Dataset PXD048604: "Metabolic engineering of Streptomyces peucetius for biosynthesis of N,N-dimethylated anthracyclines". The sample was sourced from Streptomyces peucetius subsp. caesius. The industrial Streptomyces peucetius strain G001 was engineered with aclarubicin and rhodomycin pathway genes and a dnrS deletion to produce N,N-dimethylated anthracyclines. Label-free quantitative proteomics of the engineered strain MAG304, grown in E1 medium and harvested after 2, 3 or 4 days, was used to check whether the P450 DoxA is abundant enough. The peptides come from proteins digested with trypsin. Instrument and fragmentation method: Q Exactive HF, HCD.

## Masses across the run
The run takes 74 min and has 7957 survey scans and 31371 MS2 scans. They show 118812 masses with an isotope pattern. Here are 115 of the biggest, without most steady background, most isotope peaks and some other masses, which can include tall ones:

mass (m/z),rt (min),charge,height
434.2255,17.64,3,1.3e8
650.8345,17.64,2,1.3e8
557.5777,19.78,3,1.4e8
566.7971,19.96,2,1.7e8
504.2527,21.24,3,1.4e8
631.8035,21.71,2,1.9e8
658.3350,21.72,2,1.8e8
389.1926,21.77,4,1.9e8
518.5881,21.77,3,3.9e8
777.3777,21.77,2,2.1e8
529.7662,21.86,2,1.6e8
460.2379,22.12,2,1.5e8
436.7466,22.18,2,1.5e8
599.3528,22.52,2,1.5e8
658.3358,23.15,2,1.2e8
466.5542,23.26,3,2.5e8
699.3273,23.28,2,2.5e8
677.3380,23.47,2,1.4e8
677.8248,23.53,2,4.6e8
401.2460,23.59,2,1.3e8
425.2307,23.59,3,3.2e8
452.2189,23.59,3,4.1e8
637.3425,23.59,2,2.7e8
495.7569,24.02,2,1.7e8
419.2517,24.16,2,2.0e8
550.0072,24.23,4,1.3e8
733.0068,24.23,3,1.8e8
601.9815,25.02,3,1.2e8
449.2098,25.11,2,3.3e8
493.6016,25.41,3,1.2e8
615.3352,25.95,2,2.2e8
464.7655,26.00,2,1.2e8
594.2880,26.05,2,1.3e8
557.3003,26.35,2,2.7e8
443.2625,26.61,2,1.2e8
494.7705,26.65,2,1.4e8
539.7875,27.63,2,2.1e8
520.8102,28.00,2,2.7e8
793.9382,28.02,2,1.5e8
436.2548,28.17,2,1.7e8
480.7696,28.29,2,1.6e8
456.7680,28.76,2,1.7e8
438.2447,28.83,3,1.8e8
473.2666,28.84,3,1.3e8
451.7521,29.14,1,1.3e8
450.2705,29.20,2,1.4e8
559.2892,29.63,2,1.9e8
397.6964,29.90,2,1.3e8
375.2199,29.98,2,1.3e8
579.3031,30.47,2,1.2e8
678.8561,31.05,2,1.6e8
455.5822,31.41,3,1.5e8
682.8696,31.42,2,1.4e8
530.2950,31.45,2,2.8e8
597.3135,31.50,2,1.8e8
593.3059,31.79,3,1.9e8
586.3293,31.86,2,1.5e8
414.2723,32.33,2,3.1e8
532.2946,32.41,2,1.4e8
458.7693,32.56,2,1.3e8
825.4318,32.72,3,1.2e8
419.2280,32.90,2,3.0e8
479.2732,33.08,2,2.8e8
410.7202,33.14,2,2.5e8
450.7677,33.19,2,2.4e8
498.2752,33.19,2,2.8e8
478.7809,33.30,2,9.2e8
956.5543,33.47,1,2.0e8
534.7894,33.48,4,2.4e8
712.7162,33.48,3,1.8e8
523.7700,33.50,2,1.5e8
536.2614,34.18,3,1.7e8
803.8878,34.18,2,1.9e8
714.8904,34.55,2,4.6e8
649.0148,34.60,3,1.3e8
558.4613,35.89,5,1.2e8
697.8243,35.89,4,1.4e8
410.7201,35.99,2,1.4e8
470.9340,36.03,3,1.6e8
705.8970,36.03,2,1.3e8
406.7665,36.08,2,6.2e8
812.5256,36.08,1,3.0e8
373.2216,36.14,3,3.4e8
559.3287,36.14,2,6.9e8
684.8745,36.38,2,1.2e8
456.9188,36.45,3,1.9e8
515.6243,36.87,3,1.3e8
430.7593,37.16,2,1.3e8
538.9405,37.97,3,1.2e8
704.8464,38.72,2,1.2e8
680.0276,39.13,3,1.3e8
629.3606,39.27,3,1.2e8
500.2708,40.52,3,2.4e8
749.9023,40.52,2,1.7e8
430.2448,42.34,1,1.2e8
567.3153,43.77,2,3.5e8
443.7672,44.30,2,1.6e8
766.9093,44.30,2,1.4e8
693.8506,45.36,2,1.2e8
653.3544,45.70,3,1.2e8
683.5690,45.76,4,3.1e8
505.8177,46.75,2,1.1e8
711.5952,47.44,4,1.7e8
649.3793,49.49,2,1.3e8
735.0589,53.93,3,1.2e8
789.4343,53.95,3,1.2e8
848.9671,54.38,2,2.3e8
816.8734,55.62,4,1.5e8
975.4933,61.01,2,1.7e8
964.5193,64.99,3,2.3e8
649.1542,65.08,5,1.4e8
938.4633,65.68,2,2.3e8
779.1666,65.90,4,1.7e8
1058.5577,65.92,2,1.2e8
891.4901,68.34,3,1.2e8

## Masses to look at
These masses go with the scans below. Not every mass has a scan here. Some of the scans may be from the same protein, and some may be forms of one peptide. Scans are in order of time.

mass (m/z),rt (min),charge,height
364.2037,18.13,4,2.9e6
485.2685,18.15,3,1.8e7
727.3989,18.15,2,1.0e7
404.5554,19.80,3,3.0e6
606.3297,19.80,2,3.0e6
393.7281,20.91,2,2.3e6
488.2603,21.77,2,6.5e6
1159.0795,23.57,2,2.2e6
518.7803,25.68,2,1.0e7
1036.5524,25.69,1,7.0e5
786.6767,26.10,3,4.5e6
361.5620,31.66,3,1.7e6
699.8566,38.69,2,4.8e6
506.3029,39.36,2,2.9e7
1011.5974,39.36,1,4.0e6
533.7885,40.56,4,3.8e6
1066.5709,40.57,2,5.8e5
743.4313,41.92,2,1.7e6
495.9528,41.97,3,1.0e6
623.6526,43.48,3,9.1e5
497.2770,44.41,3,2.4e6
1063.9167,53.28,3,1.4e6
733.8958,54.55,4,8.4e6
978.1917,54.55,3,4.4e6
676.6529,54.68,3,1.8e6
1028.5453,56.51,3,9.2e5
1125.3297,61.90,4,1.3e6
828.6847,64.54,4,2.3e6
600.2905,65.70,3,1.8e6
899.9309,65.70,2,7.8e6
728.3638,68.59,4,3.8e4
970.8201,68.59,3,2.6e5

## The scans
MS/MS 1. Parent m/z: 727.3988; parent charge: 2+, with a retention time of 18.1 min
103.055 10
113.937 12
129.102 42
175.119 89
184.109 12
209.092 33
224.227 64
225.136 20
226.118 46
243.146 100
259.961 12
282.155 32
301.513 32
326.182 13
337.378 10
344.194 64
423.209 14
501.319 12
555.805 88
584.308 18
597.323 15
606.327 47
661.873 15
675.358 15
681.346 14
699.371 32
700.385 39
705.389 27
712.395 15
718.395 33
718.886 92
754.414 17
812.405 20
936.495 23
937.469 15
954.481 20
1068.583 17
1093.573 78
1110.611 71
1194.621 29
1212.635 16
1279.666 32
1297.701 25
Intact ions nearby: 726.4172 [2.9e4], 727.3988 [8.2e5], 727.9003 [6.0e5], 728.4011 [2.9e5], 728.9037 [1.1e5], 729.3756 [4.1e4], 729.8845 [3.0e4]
Ranking:
#1 NKTPALEGSPQRR - high, 90%
From: Small ribosomal subunit protein uS12 (rpsL, A0ABY6ICX0)
Ions assigned:
175.12,y1
700.39,y6
1110.61,y10
555.81,y10^2
606.33,y11^2
243.15,b2
344.19,b3
754.41,b7
1279.67,b12
812.41,y7-NH3
1093.57,y10-NH3
1194.62,y11-NH3
597.32,y11-H2O^2
661.87,y12-NH3^2
225.14,b2-H2O
226.12,b2-NH3
326.18,b3-H2O
718.40,precursor-H2O^2
718.89,precursor-NH3^2

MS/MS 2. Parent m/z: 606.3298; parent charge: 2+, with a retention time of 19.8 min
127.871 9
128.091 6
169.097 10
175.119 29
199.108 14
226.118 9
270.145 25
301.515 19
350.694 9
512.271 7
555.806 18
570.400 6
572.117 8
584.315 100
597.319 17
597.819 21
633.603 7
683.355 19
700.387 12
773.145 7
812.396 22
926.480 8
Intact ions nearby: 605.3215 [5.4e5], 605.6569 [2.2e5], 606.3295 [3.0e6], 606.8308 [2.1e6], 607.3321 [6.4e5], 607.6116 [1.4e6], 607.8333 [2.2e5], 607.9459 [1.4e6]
Relative to scan 1, this peptide measures about 242.14 Da lighter. Shared peaks include scan 1's y1, y6 and y10^2. Moved by the same mass: that scan's b7 to 512.27 (b5 here).
Ranking:
#1 TPALEGSPQRR - very high, 99%
From: Small ribosomal subunit protein uS12 (rpsL, A0ABY6ICX0)
Ions assigned:
175.12,y1
700.39,y6
350.69,y6^2
555.81,y10^2
199.11,b2
270.15,b3
512.27,b5
683.36,y6-NH3
812.40,y7-NH3
597.32,precursor-H2O^2
597.82,precursor-NH3^2
169.10,internal-PA
226.12,internal-PQ

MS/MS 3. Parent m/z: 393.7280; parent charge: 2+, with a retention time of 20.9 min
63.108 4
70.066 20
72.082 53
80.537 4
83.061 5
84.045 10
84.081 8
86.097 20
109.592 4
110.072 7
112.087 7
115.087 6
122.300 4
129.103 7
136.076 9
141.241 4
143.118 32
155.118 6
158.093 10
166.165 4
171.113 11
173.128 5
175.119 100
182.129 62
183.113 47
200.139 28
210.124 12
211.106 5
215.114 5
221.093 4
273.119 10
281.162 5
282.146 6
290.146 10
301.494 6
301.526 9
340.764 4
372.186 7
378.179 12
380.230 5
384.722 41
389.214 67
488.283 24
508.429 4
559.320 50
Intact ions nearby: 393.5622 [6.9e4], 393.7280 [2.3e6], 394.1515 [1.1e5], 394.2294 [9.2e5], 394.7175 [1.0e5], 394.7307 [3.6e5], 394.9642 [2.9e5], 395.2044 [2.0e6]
Ranking:
#1 QVAVVDR - very high, 98%
Ions assigned:
175.12,y1
290.15,y2
389.21,y3
488.28,y4
559.32,y5
158.09,y1-NH3
273.12,y2-NH3
372.19,y3-NH3
210.12,b2-H2O
211.11,b2-NH3
281.16,b3-H2O
282.15,b3-NH3
380.23,b4-H2O
200.14,a2
384.72,precursor-H2O^2
143.12,internal-VA-CO
171.11,internal-VA
72.08,imm. V
84.05,imm. Q-NH3
112.09,imm. R-NH3

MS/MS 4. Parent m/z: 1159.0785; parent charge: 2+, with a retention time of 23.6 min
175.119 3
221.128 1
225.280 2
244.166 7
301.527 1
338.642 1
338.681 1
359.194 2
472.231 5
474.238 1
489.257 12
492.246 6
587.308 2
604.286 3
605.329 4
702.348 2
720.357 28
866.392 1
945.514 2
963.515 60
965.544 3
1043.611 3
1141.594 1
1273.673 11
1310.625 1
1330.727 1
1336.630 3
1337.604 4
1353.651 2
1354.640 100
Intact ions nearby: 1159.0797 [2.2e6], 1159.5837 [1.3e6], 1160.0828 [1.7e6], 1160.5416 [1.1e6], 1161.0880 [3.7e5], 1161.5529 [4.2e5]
Ranking: no confident match

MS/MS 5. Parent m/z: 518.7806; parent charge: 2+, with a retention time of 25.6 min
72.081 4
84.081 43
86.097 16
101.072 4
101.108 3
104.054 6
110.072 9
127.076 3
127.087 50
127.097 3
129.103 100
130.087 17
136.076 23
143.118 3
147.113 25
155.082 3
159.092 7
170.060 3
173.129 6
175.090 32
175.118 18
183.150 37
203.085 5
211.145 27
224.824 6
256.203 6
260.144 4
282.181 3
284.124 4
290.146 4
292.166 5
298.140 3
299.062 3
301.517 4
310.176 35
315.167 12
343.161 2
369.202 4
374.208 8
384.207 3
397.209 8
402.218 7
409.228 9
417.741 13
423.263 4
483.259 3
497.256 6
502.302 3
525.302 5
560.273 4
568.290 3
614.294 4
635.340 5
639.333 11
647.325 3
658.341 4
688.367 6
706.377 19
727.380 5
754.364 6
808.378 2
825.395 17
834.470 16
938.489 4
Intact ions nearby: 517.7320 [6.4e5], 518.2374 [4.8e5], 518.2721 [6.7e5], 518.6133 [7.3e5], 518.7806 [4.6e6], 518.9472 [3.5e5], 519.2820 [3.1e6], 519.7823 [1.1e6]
Ranking:
#1 AMKADPLYK - very high, 99%
Ions assigned:
147.11,y1
310.18,y2
423.26,y3
635.34,y5
706.38,y6
834.47,y7
417.74,y7^2
483.26,y8^2
203.09,b2
402.22,b4
614.29,b6
727.38,b7
129.10,y1-H2O
130.09,y1-NH3
292.17,y2-H2O
502.30,y4-H2O
688.37,y6-H2O
409.23,y7-NH3^2
384.21,b4-H2O
175.09,a2
284.12,internal-ADP
315.17,internal-KAD
374.21,internal-PLY
397.21,internal-ADPL
84.08,imm. K-NH3
86.10,imm. L/I
101.11,imm. K
104.05,imm. M
136.08,imm. Y

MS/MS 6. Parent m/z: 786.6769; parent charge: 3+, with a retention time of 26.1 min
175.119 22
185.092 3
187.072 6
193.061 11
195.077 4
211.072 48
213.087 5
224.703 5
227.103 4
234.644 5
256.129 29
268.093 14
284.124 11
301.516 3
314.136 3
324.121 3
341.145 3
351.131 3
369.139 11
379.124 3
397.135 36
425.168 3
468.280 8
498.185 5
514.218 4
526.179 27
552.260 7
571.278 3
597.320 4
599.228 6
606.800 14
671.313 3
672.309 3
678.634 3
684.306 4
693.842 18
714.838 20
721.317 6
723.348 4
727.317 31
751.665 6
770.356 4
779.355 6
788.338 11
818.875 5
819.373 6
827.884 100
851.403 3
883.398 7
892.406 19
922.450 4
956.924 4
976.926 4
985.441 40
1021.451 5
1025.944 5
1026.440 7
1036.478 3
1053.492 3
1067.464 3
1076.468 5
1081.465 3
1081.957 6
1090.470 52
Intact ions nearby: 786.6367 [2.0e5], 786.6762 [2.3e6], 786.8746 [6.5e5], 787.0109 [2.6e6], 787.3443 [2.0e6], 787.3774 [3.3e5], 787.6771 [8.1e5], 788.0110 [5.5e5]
Ranking: no peptide assigned

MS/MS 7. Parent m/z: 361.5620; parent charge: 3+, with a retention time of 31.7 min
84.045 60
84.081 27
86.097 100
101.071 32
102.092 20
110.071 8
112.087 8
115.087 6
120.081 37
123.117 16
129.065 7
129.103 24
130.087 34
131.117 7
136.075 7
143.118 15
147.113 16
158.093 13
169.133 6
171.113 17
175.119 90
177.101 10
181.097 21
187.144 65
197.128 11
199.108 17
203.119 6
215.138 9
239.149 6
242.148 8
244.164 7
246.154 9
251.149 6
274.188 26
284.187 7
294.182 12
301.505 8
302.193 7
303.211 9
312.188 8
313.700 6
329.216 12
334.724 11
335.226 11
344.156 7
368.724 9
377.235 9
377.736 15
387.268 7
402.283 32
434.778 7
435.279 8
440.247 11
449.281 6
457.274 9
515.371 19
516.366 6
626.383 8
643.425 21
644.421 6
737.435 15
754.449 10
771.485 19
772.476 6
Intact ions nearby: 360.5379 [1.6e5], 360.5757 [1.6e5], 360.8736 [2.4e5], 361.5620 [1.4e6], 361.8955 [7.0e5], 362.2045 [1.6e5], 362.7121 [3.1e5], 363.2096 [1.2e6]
Ranking:
#1 PTIQQLVRK - very high, 99%
From: Small ribosomal subunit protein uS12 (rpsL, A0ABY6ICX0)
Ions assigned:
147.11,y1
303.21,y2
402.28,y3
515.37,y4
643.43,y5
771.49,y6
199.11,b2
312.19,b3
440.25,b4
129.10,y1-H2O
130.09,y1-NH3
313.70,y5-NH3^2
754.45,y6-NH3
377.74,y6-NH3^2
181.10,b2-H2O
294.18,b3-H2O
171.11,a2
84.05,imm. Q-NH3
84.08,imm. K-NH3
86.10,imm. L/I
101.07,imm. Q
112.09,imm. R-NH3

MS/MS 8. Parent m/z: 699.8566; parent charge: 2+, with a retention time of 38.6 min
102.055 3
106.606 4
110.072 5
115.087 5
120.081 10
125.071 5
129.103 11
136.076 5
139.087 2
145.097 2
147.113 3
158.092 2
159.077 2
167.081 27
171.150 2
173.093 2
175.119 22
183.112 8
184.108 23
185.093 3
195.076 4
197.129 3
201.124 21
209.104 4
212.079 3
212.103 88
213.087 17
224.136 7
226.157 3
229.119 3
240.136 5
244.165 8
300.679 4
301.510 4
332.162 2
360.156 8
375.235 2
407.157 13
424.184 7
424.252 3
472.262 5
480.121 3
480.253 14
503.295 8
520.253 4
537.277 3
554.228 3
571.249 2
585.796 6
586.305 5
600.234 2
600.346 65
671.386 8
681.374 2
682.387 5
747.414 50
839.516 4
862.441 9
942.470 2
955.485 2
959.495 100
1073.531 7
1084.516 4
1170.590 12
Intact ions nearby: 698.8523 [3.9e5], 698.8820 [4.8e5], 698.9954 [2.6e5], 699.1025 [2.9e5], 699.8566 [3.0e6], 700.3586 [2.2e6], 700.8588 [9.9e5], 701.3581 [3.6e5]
Ranking:
#1 EVPNPDFPGATVR - very high, 99%
Ions assigned:
175.12,y1
375.24,y3
503.30,y5
600.35,y6
300.68,y6^2
747.41,y7
862.44,y8
959.50,y9
480.25,y9^2
1073.53,y10
1170.59,y11
585.80,y11^2
229.12,b2
158.09,y1-NH3
942.47,y9-NH3
102.06,a1
201.12,a2
145.10,internal-AT-CO
173.09,internal-AT
184.11,internal-PN-CO
185.09,internal-PD-CO
197.13,internal-VP
212.10,internal-PN
213.09,internal-PD
360.16,internal-PDF
424.18,internal-PNPD
571.25,internal-PNPDF
120.08,imm. F

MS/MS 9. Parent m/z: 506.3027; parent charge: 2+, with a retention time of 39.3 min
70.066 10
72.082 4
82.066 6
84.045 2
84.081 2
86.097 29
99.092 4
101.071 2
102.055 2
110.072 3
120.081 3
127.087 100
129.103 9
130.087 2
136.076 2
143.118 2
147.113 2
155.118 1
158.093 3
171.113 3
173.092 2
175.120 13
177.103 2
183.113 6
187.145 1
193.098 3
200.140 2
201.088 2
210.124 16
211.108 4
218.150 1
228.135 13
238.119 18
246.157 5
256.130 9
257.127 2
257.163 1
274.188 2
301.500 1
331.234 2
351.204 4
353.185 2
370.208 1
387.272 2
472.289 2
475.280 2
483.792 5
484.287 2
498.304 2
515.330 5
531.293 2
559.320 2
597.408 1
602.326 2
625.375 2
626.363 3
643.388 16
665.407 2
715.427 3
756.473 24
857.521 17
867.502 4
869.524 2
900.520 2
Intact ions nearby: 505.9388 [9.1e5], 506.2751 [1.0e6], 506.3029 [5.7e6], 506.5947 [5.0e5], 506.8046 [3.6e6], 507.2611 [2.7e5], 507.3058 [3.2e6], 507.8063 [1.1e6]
Ranking:
#1 (+57.02)-PTIQQLVR - high, 85%
#2 anything else - very low, 15%
From: Small ribosomal subunit protein uS12 (rpsL, A0ABY6ICX0)
Ions assigned:
175.12,y1
274.19,y2
387.27,y3
515.33,y4
643.39,y5
756.47,y6
857.52,y7
256.13,b2
158.09,y1-NH3
257.16,y2-NH3
498.30,y4-NH3
626.36,y5-NH3
238.12,b2-H2O
351.20,b3-H2O
127.09,a1
228.14,a2
257.13,internal-QQ
370.21,internal-IQQ
70.07,imm. P
72.08,imm. V
84.05,imm. Q-NH3
86.10,imm. L/I
101.07,imm. Q

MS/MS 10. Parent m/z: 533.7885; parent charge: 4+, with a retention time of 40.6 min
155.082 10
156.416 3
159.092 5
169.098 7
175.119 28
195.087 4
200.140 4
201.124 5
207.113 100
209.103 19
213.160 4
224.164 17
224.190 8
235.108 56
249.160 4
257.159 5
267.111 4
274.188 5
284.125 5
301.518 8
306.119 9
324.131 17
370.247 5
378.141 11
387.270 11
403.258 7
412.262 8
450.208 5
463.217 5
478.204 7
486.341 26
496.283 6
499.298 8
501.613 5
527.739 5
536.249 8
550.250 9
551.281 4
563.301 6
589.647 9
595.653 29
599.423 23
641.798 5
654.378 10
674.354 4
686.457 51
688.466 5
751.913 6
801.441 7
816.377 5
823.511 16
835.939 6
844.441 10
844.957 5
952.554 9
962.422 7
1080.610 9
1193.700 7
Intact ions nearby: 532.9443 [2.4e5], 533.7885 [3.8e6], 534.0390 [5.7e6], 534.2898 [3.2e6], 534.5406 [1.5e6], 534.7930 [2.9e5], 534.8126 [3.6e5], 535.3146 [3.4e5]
Ranking:
#1 AYIPGEGHNLQEHSIVLVR - very high, 99%
From: Small ribosomal subunit protein uS12 (rpsL, A0ABY6ICX0)
Ions assigned:
175.12,y1
274.19,y2
387.27,y3
486.34,y4
599.42,y5
686.46,y6
823.51,y7
412.26,y7^2
952.55,y8
1080.61,y9
1193.70,y10
654.38,y11^2
844.44,y15^2
563.30,y15^3
595.65,y16^3
235.11,b2
257.16,y2-NH3
370.25,y3-NH3
403.26,y7-H2O^2
835.94,y15-NH3^2
207.11,a2
155.08,internal-PG
195.09,internal-GH
201.12,internal-SI
213.16,internal-IV
267.11,internal-EH
284.13,internal-PGE
306.12,internal-EGH-H2O
324.13,internal-EGH
478.20,internal-PGEGH

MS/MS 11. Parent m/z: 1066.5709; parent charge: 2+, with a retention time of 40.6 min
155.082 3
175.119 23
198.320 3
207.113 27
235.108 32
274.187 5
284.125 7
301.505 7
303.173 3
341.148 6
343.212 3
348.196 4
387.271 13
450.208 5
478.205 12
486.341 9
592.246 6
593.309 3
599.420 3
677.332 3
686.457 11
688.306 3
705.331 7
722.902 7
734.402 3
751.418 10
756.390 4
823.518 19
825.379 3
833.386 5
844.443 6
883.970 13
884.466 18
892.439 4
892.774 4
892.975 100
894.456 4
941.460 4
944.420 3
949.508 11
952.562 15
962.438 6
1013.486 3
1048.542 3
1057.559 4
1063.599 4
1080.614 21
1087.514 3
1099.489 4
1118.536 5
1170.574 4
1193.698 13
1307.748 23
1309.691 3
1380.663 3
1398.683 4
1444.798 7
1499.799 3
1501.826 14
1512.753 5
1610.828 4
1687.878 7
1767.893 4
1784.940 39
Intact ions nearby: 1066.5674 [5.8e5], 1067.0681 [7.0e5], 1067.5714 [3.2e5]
The same neutral mass as scan 10, in a different charge state and at about the same time. Recurring here: scan 10's y4, y5, y6, y7, y8, y9, y10 and y15^2.
Ranking:
#1 AYIPGEGHNLQEHSIVLVR - very high, 99%
From: Small ribosomal subunit protein uS12 (rpsL, A0ABY6ICX0)
Ions assigned:
175.12,y1
274.19,y2
387.27,y3
486.34,y4
599.42,y5
686.46,y6
823.52,y7
952.56,y8
1080.61,y9
1193.70,y10
1307.75,y11
1444.80,y12
722.90,y12^2
1501.83,y13
751.42,y13^2
1687.88,y15
844.44,y15^2
1784.94,y16
892.98,y16^2
949.51,y17^2
235.11,b2
348.20,b3
825.38,b8
1063.60,y9-NH3
1767.89,y16-NH3
883.97,y16-H2O^2
884.47,y16-NH3^2
207.11,a2
1057.56,precursor-H2O^2
155.08,internal-PG
284.13,internal-PGE
341.15,internal-PGEG
478.21,internal-PGEGH
592.25,internal-PGEGHN

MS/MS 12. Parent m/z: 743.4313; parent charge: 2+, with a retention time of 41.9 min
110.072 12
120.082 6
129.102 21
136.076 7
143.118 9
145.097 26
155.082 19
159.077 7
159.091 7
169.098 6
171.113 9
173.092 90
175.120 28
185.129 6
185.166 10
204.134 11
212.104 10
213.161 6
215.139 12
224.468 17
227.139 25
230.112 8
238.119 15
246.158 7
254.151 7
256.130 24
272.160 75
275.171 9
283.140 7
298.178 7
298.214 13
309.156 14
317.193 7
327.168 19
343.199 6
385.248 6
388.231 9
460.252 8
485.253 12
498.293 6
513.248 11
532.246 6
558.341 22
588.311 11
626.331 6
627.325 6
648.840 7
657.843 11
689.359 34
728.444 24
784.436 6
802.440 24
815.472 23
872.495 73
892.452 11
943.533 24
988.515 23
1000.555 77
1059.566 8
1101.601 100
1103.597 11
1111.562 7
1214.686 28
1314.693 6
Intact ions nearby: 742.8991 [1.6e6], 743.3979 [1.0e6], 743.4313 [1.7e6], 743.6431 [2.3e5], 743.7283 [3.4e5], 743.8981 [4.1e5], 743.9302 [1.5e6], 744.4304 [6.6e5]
Ranking:
#1 TAVITGAGSGIGLAAAR - high, 90%
From: 3-oxoacyl-ACP reductase (OGH68_06720, A0ABY6I2Y5)
Ions assigned:
175.12,y1
246.16,y2
317.19,y3
388.23,y4
558.34,y6
728.44,y8
815.47,y9
872.50,y10
943.53,y11
1000.56,y12
1101.60,y13
1214.69,y14
173.09,b2
272.16,b3
385.25,b4
155.08,b2-H2O
254.15,b3-H2O
145.10,a2
143.12,internal-AV-CO
159.08,internal-TG
171.11,internal-AV
185.13,internal-LA
185.17,internal-VI-CO
212.10,internal-TGA-H2O
213.16,internal-VI
215.14,internal-IT
230.11,internal-TGA
343.20,internal-ITGA

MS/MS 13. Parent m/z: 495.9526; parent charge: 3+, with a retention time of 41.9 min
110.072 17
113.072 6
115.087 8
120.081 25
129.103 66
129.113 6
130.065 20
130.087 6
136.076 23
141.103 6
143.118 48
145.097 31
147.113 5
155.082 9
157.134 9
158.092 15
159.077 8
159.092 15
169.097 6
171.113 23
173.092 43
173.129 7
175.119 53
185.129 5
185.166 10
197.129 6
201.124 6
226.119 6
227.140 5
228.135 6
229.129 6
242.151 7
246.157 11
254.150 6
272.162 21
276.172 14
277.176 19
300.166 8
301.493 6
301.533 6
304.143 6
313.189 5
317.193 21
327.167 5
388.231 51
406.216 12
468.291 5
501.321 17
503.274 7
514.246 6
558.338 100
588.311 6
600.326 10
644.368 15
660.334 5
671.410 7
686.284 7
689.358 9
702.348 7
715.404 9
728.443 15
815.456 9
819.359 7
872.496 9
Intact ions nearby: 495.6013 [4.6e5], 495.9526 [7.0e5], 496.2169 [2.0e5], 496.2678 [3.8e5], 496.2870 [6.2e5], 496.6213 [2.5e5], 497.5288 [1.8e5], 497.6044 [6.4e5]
Same neutral mass as scan 12, at another charge and at about the same time. Shared peaks include scan 12's b3, y1, y2, y3, y4, y6, y8 and y10.
Ranking:
#1 TAVITGAGSGIGLAAAR - very high, 99%
From: 3-oxoacyl-ACP reductase (OGH68_06720, A0ABY6I2Y5)
Ions assigned:
175.12,y1
246.16,y2
317.19,y3
388.23,y4
501.32,y5
558.34,y6
728.44,y8
872.50,y10
173.09,b2
272.16,b3
158.09,y1-NH3
229.13,y2-NH3
300.17,y3-NH3
155.08,b2-H2O
254.15,b3-H2O
145.10,a2
143.12,internal-AV-CO
157.13,internal-LA-CO
159.08,internal-TG
171.11,internal-AV
185.13,internal-LA
228.14,internal-GIG
242.15,internal-GLA
313.19,internal-GLAA
129.11,imm. R

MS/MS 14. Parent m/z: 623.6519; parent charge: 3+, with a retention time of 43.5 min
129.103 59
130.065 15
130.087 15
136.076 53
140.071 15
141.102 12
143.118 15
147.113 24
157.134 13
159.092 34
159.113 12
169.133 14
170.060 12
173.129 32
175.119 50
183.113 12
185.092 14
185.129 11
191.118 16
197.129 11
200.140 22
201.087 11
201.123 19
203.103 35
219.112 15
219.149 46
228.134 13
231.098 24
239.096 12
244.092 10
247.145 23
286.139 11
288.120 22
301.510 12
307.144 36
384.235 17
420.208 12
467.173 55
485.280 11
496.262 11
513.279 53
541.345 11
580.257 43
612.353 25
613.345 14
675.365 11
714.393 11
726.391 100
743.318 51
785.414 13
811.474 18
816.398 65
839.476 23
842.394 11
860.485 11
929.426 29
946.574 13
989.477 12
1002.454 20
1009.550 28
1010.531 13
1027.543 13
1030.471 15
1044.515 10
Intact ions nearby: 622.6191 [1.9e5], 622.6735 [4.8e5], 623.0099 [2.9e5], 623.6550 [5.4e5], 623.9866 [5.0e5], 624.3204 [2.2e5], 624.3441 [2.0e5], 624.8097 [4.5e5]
Ranking:
#1 RVQEVNLTSVYLC(+57.02)C(+57.02)K - very high, 99%
From: 3-oxoacyl-ACP reductase (OGH68_06720, A0ABY6I2Y5)
Ions assigned:
147.11,y1
307.14,y2
467.17,y3
580.26,y4
743.32,y5
842.39,y6
929.43,y7
1030.47,y8
384.24,b3
513.28,b4
612.35,b5
726.39,b6
839.48,b7
1027.54,b9
129.10,y1-H2O
130.09,y1-NH3
1009.55,b9-H2O
1010.53,b9-NH3
485.28,a4
200.14,internal-VQ-CO
228.13,internal-VQ
136.08,imm. Y

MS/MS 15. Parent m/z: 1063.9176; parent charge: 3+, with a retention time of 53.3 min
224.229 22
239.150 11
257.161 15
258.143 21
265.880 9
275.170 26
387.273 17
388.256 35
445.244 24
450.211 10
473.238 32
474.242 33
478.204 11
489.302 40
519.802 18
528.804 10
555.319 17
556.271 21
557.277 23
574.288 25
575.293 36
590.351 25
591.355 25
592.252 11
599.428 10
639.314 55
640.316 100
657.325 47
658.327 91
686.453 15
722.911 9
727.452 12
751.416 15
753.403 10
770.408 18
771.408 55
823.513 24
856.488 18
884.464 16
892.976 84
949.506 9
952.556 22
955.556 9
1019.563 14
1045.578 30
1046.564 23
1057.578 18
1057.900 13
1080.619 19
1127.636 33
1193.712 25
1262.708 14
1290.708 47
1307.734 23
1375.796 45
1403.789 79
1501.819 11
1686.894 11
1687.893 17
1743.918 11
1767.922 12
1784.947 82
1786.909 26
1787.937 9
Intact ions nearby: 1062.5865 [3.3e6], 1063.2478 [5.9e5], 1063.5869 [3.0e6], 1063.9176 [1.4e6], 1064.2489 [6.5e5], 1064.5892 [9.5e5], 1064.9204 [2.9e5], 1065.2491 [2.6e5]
Ranking:
#1 VRLTSGIEVTAYIPGEGHNLQEHSIVLVR isolated at M+2 - very high, 99%
From: Small ribosomal subunit protein uS12 (rpsL, A0ABY6ICX0)
Ions assigned:
387.27,y3
599.43,y5
686.45,y6
823.51,y7
952.56,y8
1080.62,y9
1193.71,y10
1307.73,y11
722.91,y12^2
1501.82,y13
751.42,y13^2
1687.89,y15
1784.95,y16
892.98,y16^2
949.51,y17^2
727.45,b7
856.49,b8
955.56,b9
528.80,b10^2
1127.64,b11
1290.71,b12
1403.79,b13
1686.89,b16
1743.92,b17
257.16,y2-NH3
1767.92,y16-NH3
884.46,y16-NH3^2
239.15,b2-NH3
519.80,b10-H2O^2
555.32,b11-H2O^2
1262.71,a12
1375.80,a13
1057.58,precursor-NH3^3
258.14,internal-SGI
445.24,internal-AYIP
478.20,internal-PGEGH
592.25,internal-PGEGHN

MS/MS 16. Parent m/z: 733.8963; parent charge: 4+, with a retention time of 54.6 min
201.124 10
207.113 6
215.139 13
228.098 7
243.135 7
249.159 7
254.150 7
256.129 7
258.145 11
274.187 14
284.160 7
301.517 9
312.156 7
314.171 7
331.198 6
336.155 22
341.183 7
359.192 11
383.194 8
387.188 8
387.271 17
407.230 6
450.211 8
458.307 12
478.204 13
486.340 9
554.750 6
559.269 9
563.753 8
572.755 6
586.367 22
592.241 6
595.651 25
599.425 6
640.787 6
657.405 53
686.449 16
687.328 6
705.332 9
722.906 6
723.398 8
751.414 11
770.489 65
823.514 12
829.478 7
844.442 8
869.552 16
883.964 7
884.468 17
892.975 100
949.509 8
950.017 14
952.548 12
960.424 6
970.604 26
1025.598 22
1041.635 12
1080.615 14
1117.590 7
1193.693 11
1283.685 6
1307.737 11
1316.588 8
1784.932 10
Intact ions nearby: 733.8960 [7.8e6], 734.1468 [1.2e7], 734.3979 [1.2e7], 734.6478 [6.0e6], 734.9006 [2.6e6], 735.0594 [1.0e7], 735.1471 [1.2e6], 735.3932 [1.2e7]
Against scan 11, this peptide measures about 800.43 Da heavier. The peaks in common include scan 11's y10, y11, y12^2, y13^2, y15^2, y16, y16^2 and y17^2.
Ranking:
#1 LTSGIEVTAYIPGEGHNLQEHSIVLVR - very high, 99%
From: Small ribosomal subunit protein uS12 (rpsL, A0ABY6ICX0)
Ions assigned:
274.19,y2
387.27,y3
486.34,y4
599.43,y5
686.45,y6
823.51,y7
952.55,y8
1080.62,y9
1193.69,y10
1307.74,y11
722.91,y12^2
751.41,y13^2
844.44,y15^2
1784.93,y16
892.98,y16^2
595.65,y16^3
949.51,y17^2
215.14,b2
359.19,b4
883.96,y16-H2O^2
884.47,y16-NH3^2
284.16,b3-H2O
341.18,b4-H2O
331.20,a4
201.12,internal-VT
243.14,internal-IE
258.15,internal-SGI
336.16,internal-TAY
387.19,internal-SGIE
478.20,internal-PGEGH
950.02,y17^2+i

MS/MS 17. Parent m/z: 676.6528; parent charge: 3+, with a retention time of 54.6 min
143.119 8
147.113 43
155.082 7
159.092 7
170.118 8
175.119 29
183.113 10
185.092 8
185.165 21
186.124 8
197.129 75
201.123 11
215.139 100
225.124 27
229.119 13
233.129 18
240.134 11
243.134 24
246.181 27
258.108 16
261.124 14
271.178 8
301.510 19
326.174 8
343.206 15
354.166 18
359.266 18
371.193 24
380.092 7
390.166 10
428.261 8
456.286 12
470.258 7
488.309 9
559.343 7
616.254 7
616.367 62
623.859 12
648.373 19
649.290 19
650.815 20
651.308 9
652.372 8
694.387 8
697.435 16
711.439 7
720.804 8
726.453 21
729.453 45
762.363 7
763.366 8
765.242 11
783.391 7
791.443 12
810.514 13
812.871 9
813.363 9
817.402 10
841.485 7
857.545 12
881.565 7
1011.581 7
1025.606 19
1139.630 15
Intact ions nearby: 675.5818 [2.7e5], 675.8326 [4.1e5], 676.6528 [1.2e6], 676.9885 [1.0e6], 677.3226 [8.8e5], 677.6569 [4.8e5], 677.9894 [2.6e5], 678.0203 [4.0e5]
Ranking: none found

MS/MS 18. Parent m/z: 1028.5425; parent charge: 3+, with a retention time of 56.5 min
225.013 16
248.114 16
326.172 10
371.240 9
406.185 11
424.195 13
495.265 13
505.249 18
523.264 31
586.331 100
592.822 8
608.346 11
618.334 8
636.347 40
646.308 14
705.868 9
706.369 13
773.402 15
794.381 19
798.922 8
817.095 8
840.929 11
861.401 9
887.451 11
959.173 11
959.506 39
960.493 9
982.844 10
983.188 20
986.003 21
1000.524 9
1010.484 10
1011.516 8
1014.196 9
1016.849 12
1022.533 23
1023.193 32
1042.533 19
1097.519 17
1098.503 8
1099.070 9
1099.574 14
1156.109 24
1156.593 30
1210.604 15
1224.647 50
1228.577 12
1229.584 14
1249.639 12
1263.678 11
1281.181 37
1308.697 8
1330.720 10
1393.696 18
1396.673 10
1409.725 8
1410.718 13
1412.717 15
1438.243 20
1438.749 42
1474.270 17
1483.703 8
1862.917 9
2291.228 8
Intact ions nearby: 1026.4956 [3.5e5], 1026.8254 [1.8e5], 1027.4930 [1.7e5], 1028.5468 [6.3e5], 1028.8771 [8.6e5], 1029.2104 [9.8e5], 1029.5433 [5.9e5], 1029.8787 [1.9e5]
Ranking: no confident match

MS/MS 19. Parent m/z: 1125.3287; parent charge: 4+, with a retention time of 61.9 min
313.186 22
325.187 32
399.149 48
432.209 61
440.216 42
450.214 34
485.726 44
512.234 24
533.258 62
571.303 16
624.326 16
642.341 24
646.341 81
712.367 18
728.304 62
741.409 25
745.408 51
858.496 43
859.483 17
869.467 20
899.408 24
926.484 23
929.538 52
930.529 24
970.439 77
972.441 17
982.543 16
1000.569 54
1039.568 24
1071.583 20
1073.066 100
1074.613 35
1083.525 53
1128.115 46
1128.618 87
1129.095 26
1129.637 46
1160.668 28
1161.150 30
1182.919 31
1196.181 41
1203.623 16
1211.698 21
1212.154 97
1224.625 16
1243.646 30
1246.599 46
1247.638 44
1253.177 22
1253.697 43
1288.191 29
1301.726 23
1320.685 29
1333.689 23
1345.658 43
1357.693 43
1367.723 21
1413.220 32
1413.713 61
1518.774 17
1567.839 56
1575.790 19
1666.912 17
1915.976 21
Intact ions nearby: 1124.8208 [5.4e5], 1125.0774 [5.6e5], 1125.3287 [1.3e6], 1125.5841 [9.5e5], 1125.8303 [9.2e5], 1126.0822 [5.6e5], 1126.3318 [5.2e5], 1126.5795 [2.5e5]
Ranking: unknown

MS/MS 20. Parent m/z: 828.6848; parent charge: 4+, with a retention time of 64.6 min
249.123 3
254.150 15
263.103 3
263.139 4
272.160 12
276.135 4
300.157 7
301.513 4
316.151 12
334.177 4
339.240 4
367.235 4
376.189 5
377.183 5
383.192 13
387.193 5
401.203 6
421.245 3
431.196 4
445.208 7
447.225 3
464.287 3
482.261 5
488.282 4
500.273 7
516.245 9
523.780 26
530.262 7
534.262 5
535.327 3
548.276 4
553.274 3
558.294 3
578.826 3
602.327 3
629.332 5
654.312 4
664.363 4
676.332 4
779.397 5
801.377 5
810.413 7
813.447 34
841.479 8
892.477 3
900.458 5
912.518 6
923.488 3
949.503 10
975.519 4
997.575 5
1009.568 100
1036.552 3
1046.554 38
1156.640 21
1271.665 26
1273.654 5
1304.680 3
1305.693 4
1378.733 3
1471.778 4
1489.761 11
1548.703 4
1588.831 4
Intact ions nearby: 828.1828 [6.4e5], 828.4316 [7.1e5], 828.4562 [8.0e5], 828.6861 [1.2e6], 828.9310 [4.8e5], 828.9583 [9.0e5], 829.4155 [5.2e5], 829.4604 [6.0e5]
Ranking: unassigned

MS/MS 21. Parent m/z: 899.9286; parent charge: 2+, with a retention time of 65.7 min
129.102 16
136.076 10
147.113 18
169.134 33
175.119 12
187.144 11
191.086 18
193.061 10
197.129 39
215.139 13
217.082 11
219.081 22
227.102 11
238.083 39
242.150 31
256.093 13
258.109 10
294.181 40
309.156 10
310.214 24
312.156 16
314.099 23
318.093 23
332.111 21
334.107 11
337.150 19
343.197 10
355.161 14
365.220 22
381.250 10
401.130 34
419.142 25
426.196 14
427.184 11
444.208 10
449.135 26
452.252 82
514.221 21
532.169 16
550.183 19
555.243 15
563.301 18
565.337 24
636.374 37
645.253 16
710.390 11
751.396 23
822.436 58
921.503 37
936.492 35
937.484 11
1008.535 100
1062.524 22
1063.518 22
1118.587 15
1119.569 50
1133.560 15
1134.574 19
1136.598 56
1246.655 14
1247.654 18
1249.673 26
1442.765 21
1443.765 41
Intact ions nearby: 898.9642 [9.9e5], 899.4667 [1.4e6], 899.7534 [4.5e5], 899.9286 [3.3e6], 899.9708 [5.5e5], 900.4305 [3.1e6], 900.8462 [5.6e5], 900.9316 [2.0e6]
Ranking:
#1 MSDDTLQSVADAISAFK - very high, 99%
Ions assigned:
147.11,y1
294.18,y2
365.22,y3
452.25,y4
565.34,y5
636.37,y6
751.40,y7
822.44,y8
921.50,y9
1008.54,y10
1136.60,y11
1249.67,y12
219.08,b2
334.11,b3
449.14,b4
550.18,b5
129.10,y1-H2O
1118.59,y11-H2O
1119.57,y11-NH3
532.17,b5-H2O
645.25,b6-H2O
191.09,a2
187.14,internal-TL-CO
197.13,internal-TL-H2O
215.14,internal-TL
217.08,internal-DT
242.15,internal-LQ
258.11,internal-ADA
314.10,internal-DDT-H2O
318.09,internal-SDD
332.11,internal-DDT
343.20,internal-TLQ
419.14,internal-SDDT

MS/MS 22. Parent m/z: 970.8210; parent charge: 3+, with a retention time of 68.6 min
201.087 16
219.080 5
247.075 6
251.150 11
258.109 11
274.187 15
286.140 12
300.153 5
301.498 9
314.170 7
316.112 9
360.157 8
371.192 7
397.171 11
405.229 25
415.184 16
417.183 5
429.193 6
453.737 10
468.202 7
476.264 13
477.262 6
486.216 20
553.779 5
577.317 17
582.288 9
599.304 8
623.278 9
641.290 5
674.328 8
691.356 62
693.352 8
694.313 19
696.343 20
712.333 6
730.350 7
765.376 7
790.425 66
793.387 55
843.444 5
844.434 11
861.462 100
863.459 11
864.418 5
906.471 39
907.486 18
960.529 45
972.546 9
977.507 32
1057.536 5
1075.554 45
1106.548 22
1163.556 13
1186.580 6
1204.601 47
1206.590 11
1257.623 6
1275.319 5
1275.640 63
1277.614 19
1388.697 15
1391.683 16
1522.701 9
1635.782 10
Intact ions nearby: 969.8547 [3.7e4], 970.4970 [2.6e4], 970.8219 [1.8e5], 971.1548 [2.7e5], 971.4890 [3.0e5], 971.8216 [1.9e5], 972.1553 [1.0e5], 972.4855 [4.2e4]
Ranking:
#1 LHEGADAVLAEGLDMLAEDVAVNTAMVR - very high, 99%
Ions assigned:
274.19,y2
405.23,y3
476.26,y4
577.32,y5
691.36,y6
790.43,y7
861.46,y8
960.53,y9
1075.55,y10
1204.60,y11
1275.64,y12
251.15,b2
623.28,b6
694.31,b7
793.39,b8
906.47,b9
453.74,b9^2
977.51,b10
1106.55,b11
553.78,b11^2
1163.56,b12
582.29,b12^2
1391.68,b14
696.34,b14^2
1522.70,b15
1635.78,b16
674.33,y6-NH3
843.44,y8-H2O
844.43,y8-NH3
1057.54,y10-H2O
1186.58,y11-H2O
1257.62,y12-H2O
201.09,internal-AE
219.08,internal-DM-CO
247.08,internal-DM
258.11,internal-EGA
286.14,internal-DAV
300.15,internal-EGL
314.17,internal-LAE
316.11,internal-AED
360.16,internal-LDM
371.19,internal-LAEG
415.18,internal-EGLD
417.18,internal-GLDM

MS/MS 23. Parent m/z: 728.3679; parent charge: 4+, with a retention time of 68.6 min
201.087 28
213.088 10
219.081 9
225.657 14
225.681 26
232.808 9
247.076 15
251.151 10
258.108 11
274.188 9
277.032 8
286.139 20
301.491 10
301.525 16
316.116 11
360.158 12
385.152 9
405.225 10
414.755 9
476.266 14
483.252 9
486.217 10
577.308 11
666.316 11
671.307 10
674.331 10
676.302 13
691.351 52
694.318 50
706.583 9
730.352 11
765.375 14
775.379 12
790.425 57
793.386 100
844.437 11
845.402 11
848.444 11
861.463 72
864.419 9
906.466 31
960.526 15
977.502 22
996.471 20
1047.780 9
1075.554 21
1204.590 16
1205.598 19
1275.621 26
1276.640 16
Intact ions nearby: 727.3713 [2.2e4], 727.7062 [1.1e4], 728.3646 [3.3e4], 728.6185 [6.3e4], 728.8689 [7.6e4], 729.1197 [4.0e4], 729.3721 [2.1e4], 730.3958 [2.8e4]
Same neutral mass as scan 22, at another charge and at about the same time. Recurring here: scan 22's y5, y6, y7, y8, y9, y10, y11 and y12.
Ranking:
#1 LHEGADAVLAEGLDMLAEDVAVNTAMVR - very high, 99%
Ions assigned:
274.19,y2
405.23,y3
476.27,y4
577.31,y5
691.35,y6
790.43,y7
861.46,y8
960.53,y9
1075.55,y10
1204.59,y11
1275.62,y12
251.15,b2
694.32,b7
793.39,b8
906.47,b9
977.50,b10
1276.64,b13
674.33,y6-NH3
844.44,y8-NH3
676.30,b7-H2O
775.38,b8-H2O
666.32,a7
201.09,internal-AE
219.08,internal-DM-CO
247.08,internal-DM
258.11,internal-EGA
286.14,internal-DAV
316.12,internal-AED
360.16,internal-LDM
1205.60,y11+i

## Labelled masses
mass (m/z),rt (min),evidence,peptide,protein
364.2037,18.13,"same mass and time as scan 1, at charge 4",NKTPALEGSPQRR,rpsL
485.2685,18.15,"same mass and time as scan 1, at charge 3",NKTPALEGSPQRR,rpsL
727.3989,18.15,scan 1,NKTPALEGSPQRR,rpsL
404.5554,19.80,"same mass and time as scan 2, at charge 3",TPALEGSPQRR,rpsL
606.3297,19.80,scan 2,TPALEGSPQRR,rpsL
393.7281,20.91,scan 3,QVAVVDR,-
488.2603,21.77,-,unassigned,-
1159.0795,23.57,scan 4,unassigned,-
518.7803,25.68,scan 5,AMKADPLYK,-
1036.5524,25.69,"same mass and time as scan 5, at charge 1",AMKADPLYK,-
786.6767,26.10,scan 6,unassigned,-
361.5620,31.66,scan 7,PTIQQLVRK,rpsL
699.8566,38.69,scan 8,EVPNPDFPGATVR,-
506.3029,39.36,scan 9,(+57.02)-PTIQQLVR,rpsL
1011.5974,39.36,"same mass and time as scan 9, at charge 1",(+57.02)-PTIQQLVR,rpsL
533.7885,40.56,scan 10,AYIPGEGHNLQEHSIVLVR,rpsL
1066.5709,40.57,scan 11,AYIPGEGHNLQEHSIVLVR,rpsL
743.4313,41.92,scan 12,TAVITGAGSGIGLAAAR,3-oxoacyl-ACP reductase (A0ABY6I2Y5)
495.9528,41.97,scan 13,TAVITGAGSGIGLAAAR,3-oxoacyl-ACP reductase (A0ABY6I2Y5)
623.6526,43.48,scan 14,RVQEVNLTSVYLC(+57.02)C(+57.02)K,3-oxoacyl-ACP reductase (A0ABY6I2Y5)
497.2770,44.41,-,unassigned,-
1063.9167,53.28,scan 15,VRLTSGIEVTAYIPGEGHNLQEHSIVLVR isolated at M+2,rpsL
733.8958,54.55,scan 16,LTSGIEVTAYIPGEGHNLQEHSIVLVR,rpsL
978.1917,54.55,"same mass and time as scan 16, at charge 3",LTSGIEVTAYIPGEGHNLQEHSIVLVR,rpsL
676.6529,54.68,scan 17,unassigned,-
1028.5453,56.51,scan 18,unassigned,-
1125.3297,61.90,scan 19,unassigned,-
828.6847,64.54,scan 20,unassigned,-
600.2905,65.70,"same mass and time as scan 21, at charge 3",MSDDTLQSVADAISAFK,-
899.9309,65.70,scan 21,MSDDTLQSVADAISAFK,-
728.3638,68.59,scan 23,LHEGADAVLAEGLDMLAEDVAVNTAMVR,-
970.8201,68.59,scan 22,LHEGADAVLAEGLDMLAEDVAVNTAMVR,-

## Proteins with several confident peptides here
- Scans 1, 2, 7, 9, 10, 11, 15 and 16: 7 peptides of Small ribosomal subunit protein uS12 (rpsL, A0ABY6ICX0). These scans cover residues 2-10, 19-31 and 55-83 of its 123 residues.
- Scans 12, 13 and 14: 2 peptides of 3-oxoacyl-ACP reductase (OGH68_06720, A0ABY6I2Y5). These scans cover residues 14-30 and 112-126 of its 260 residues.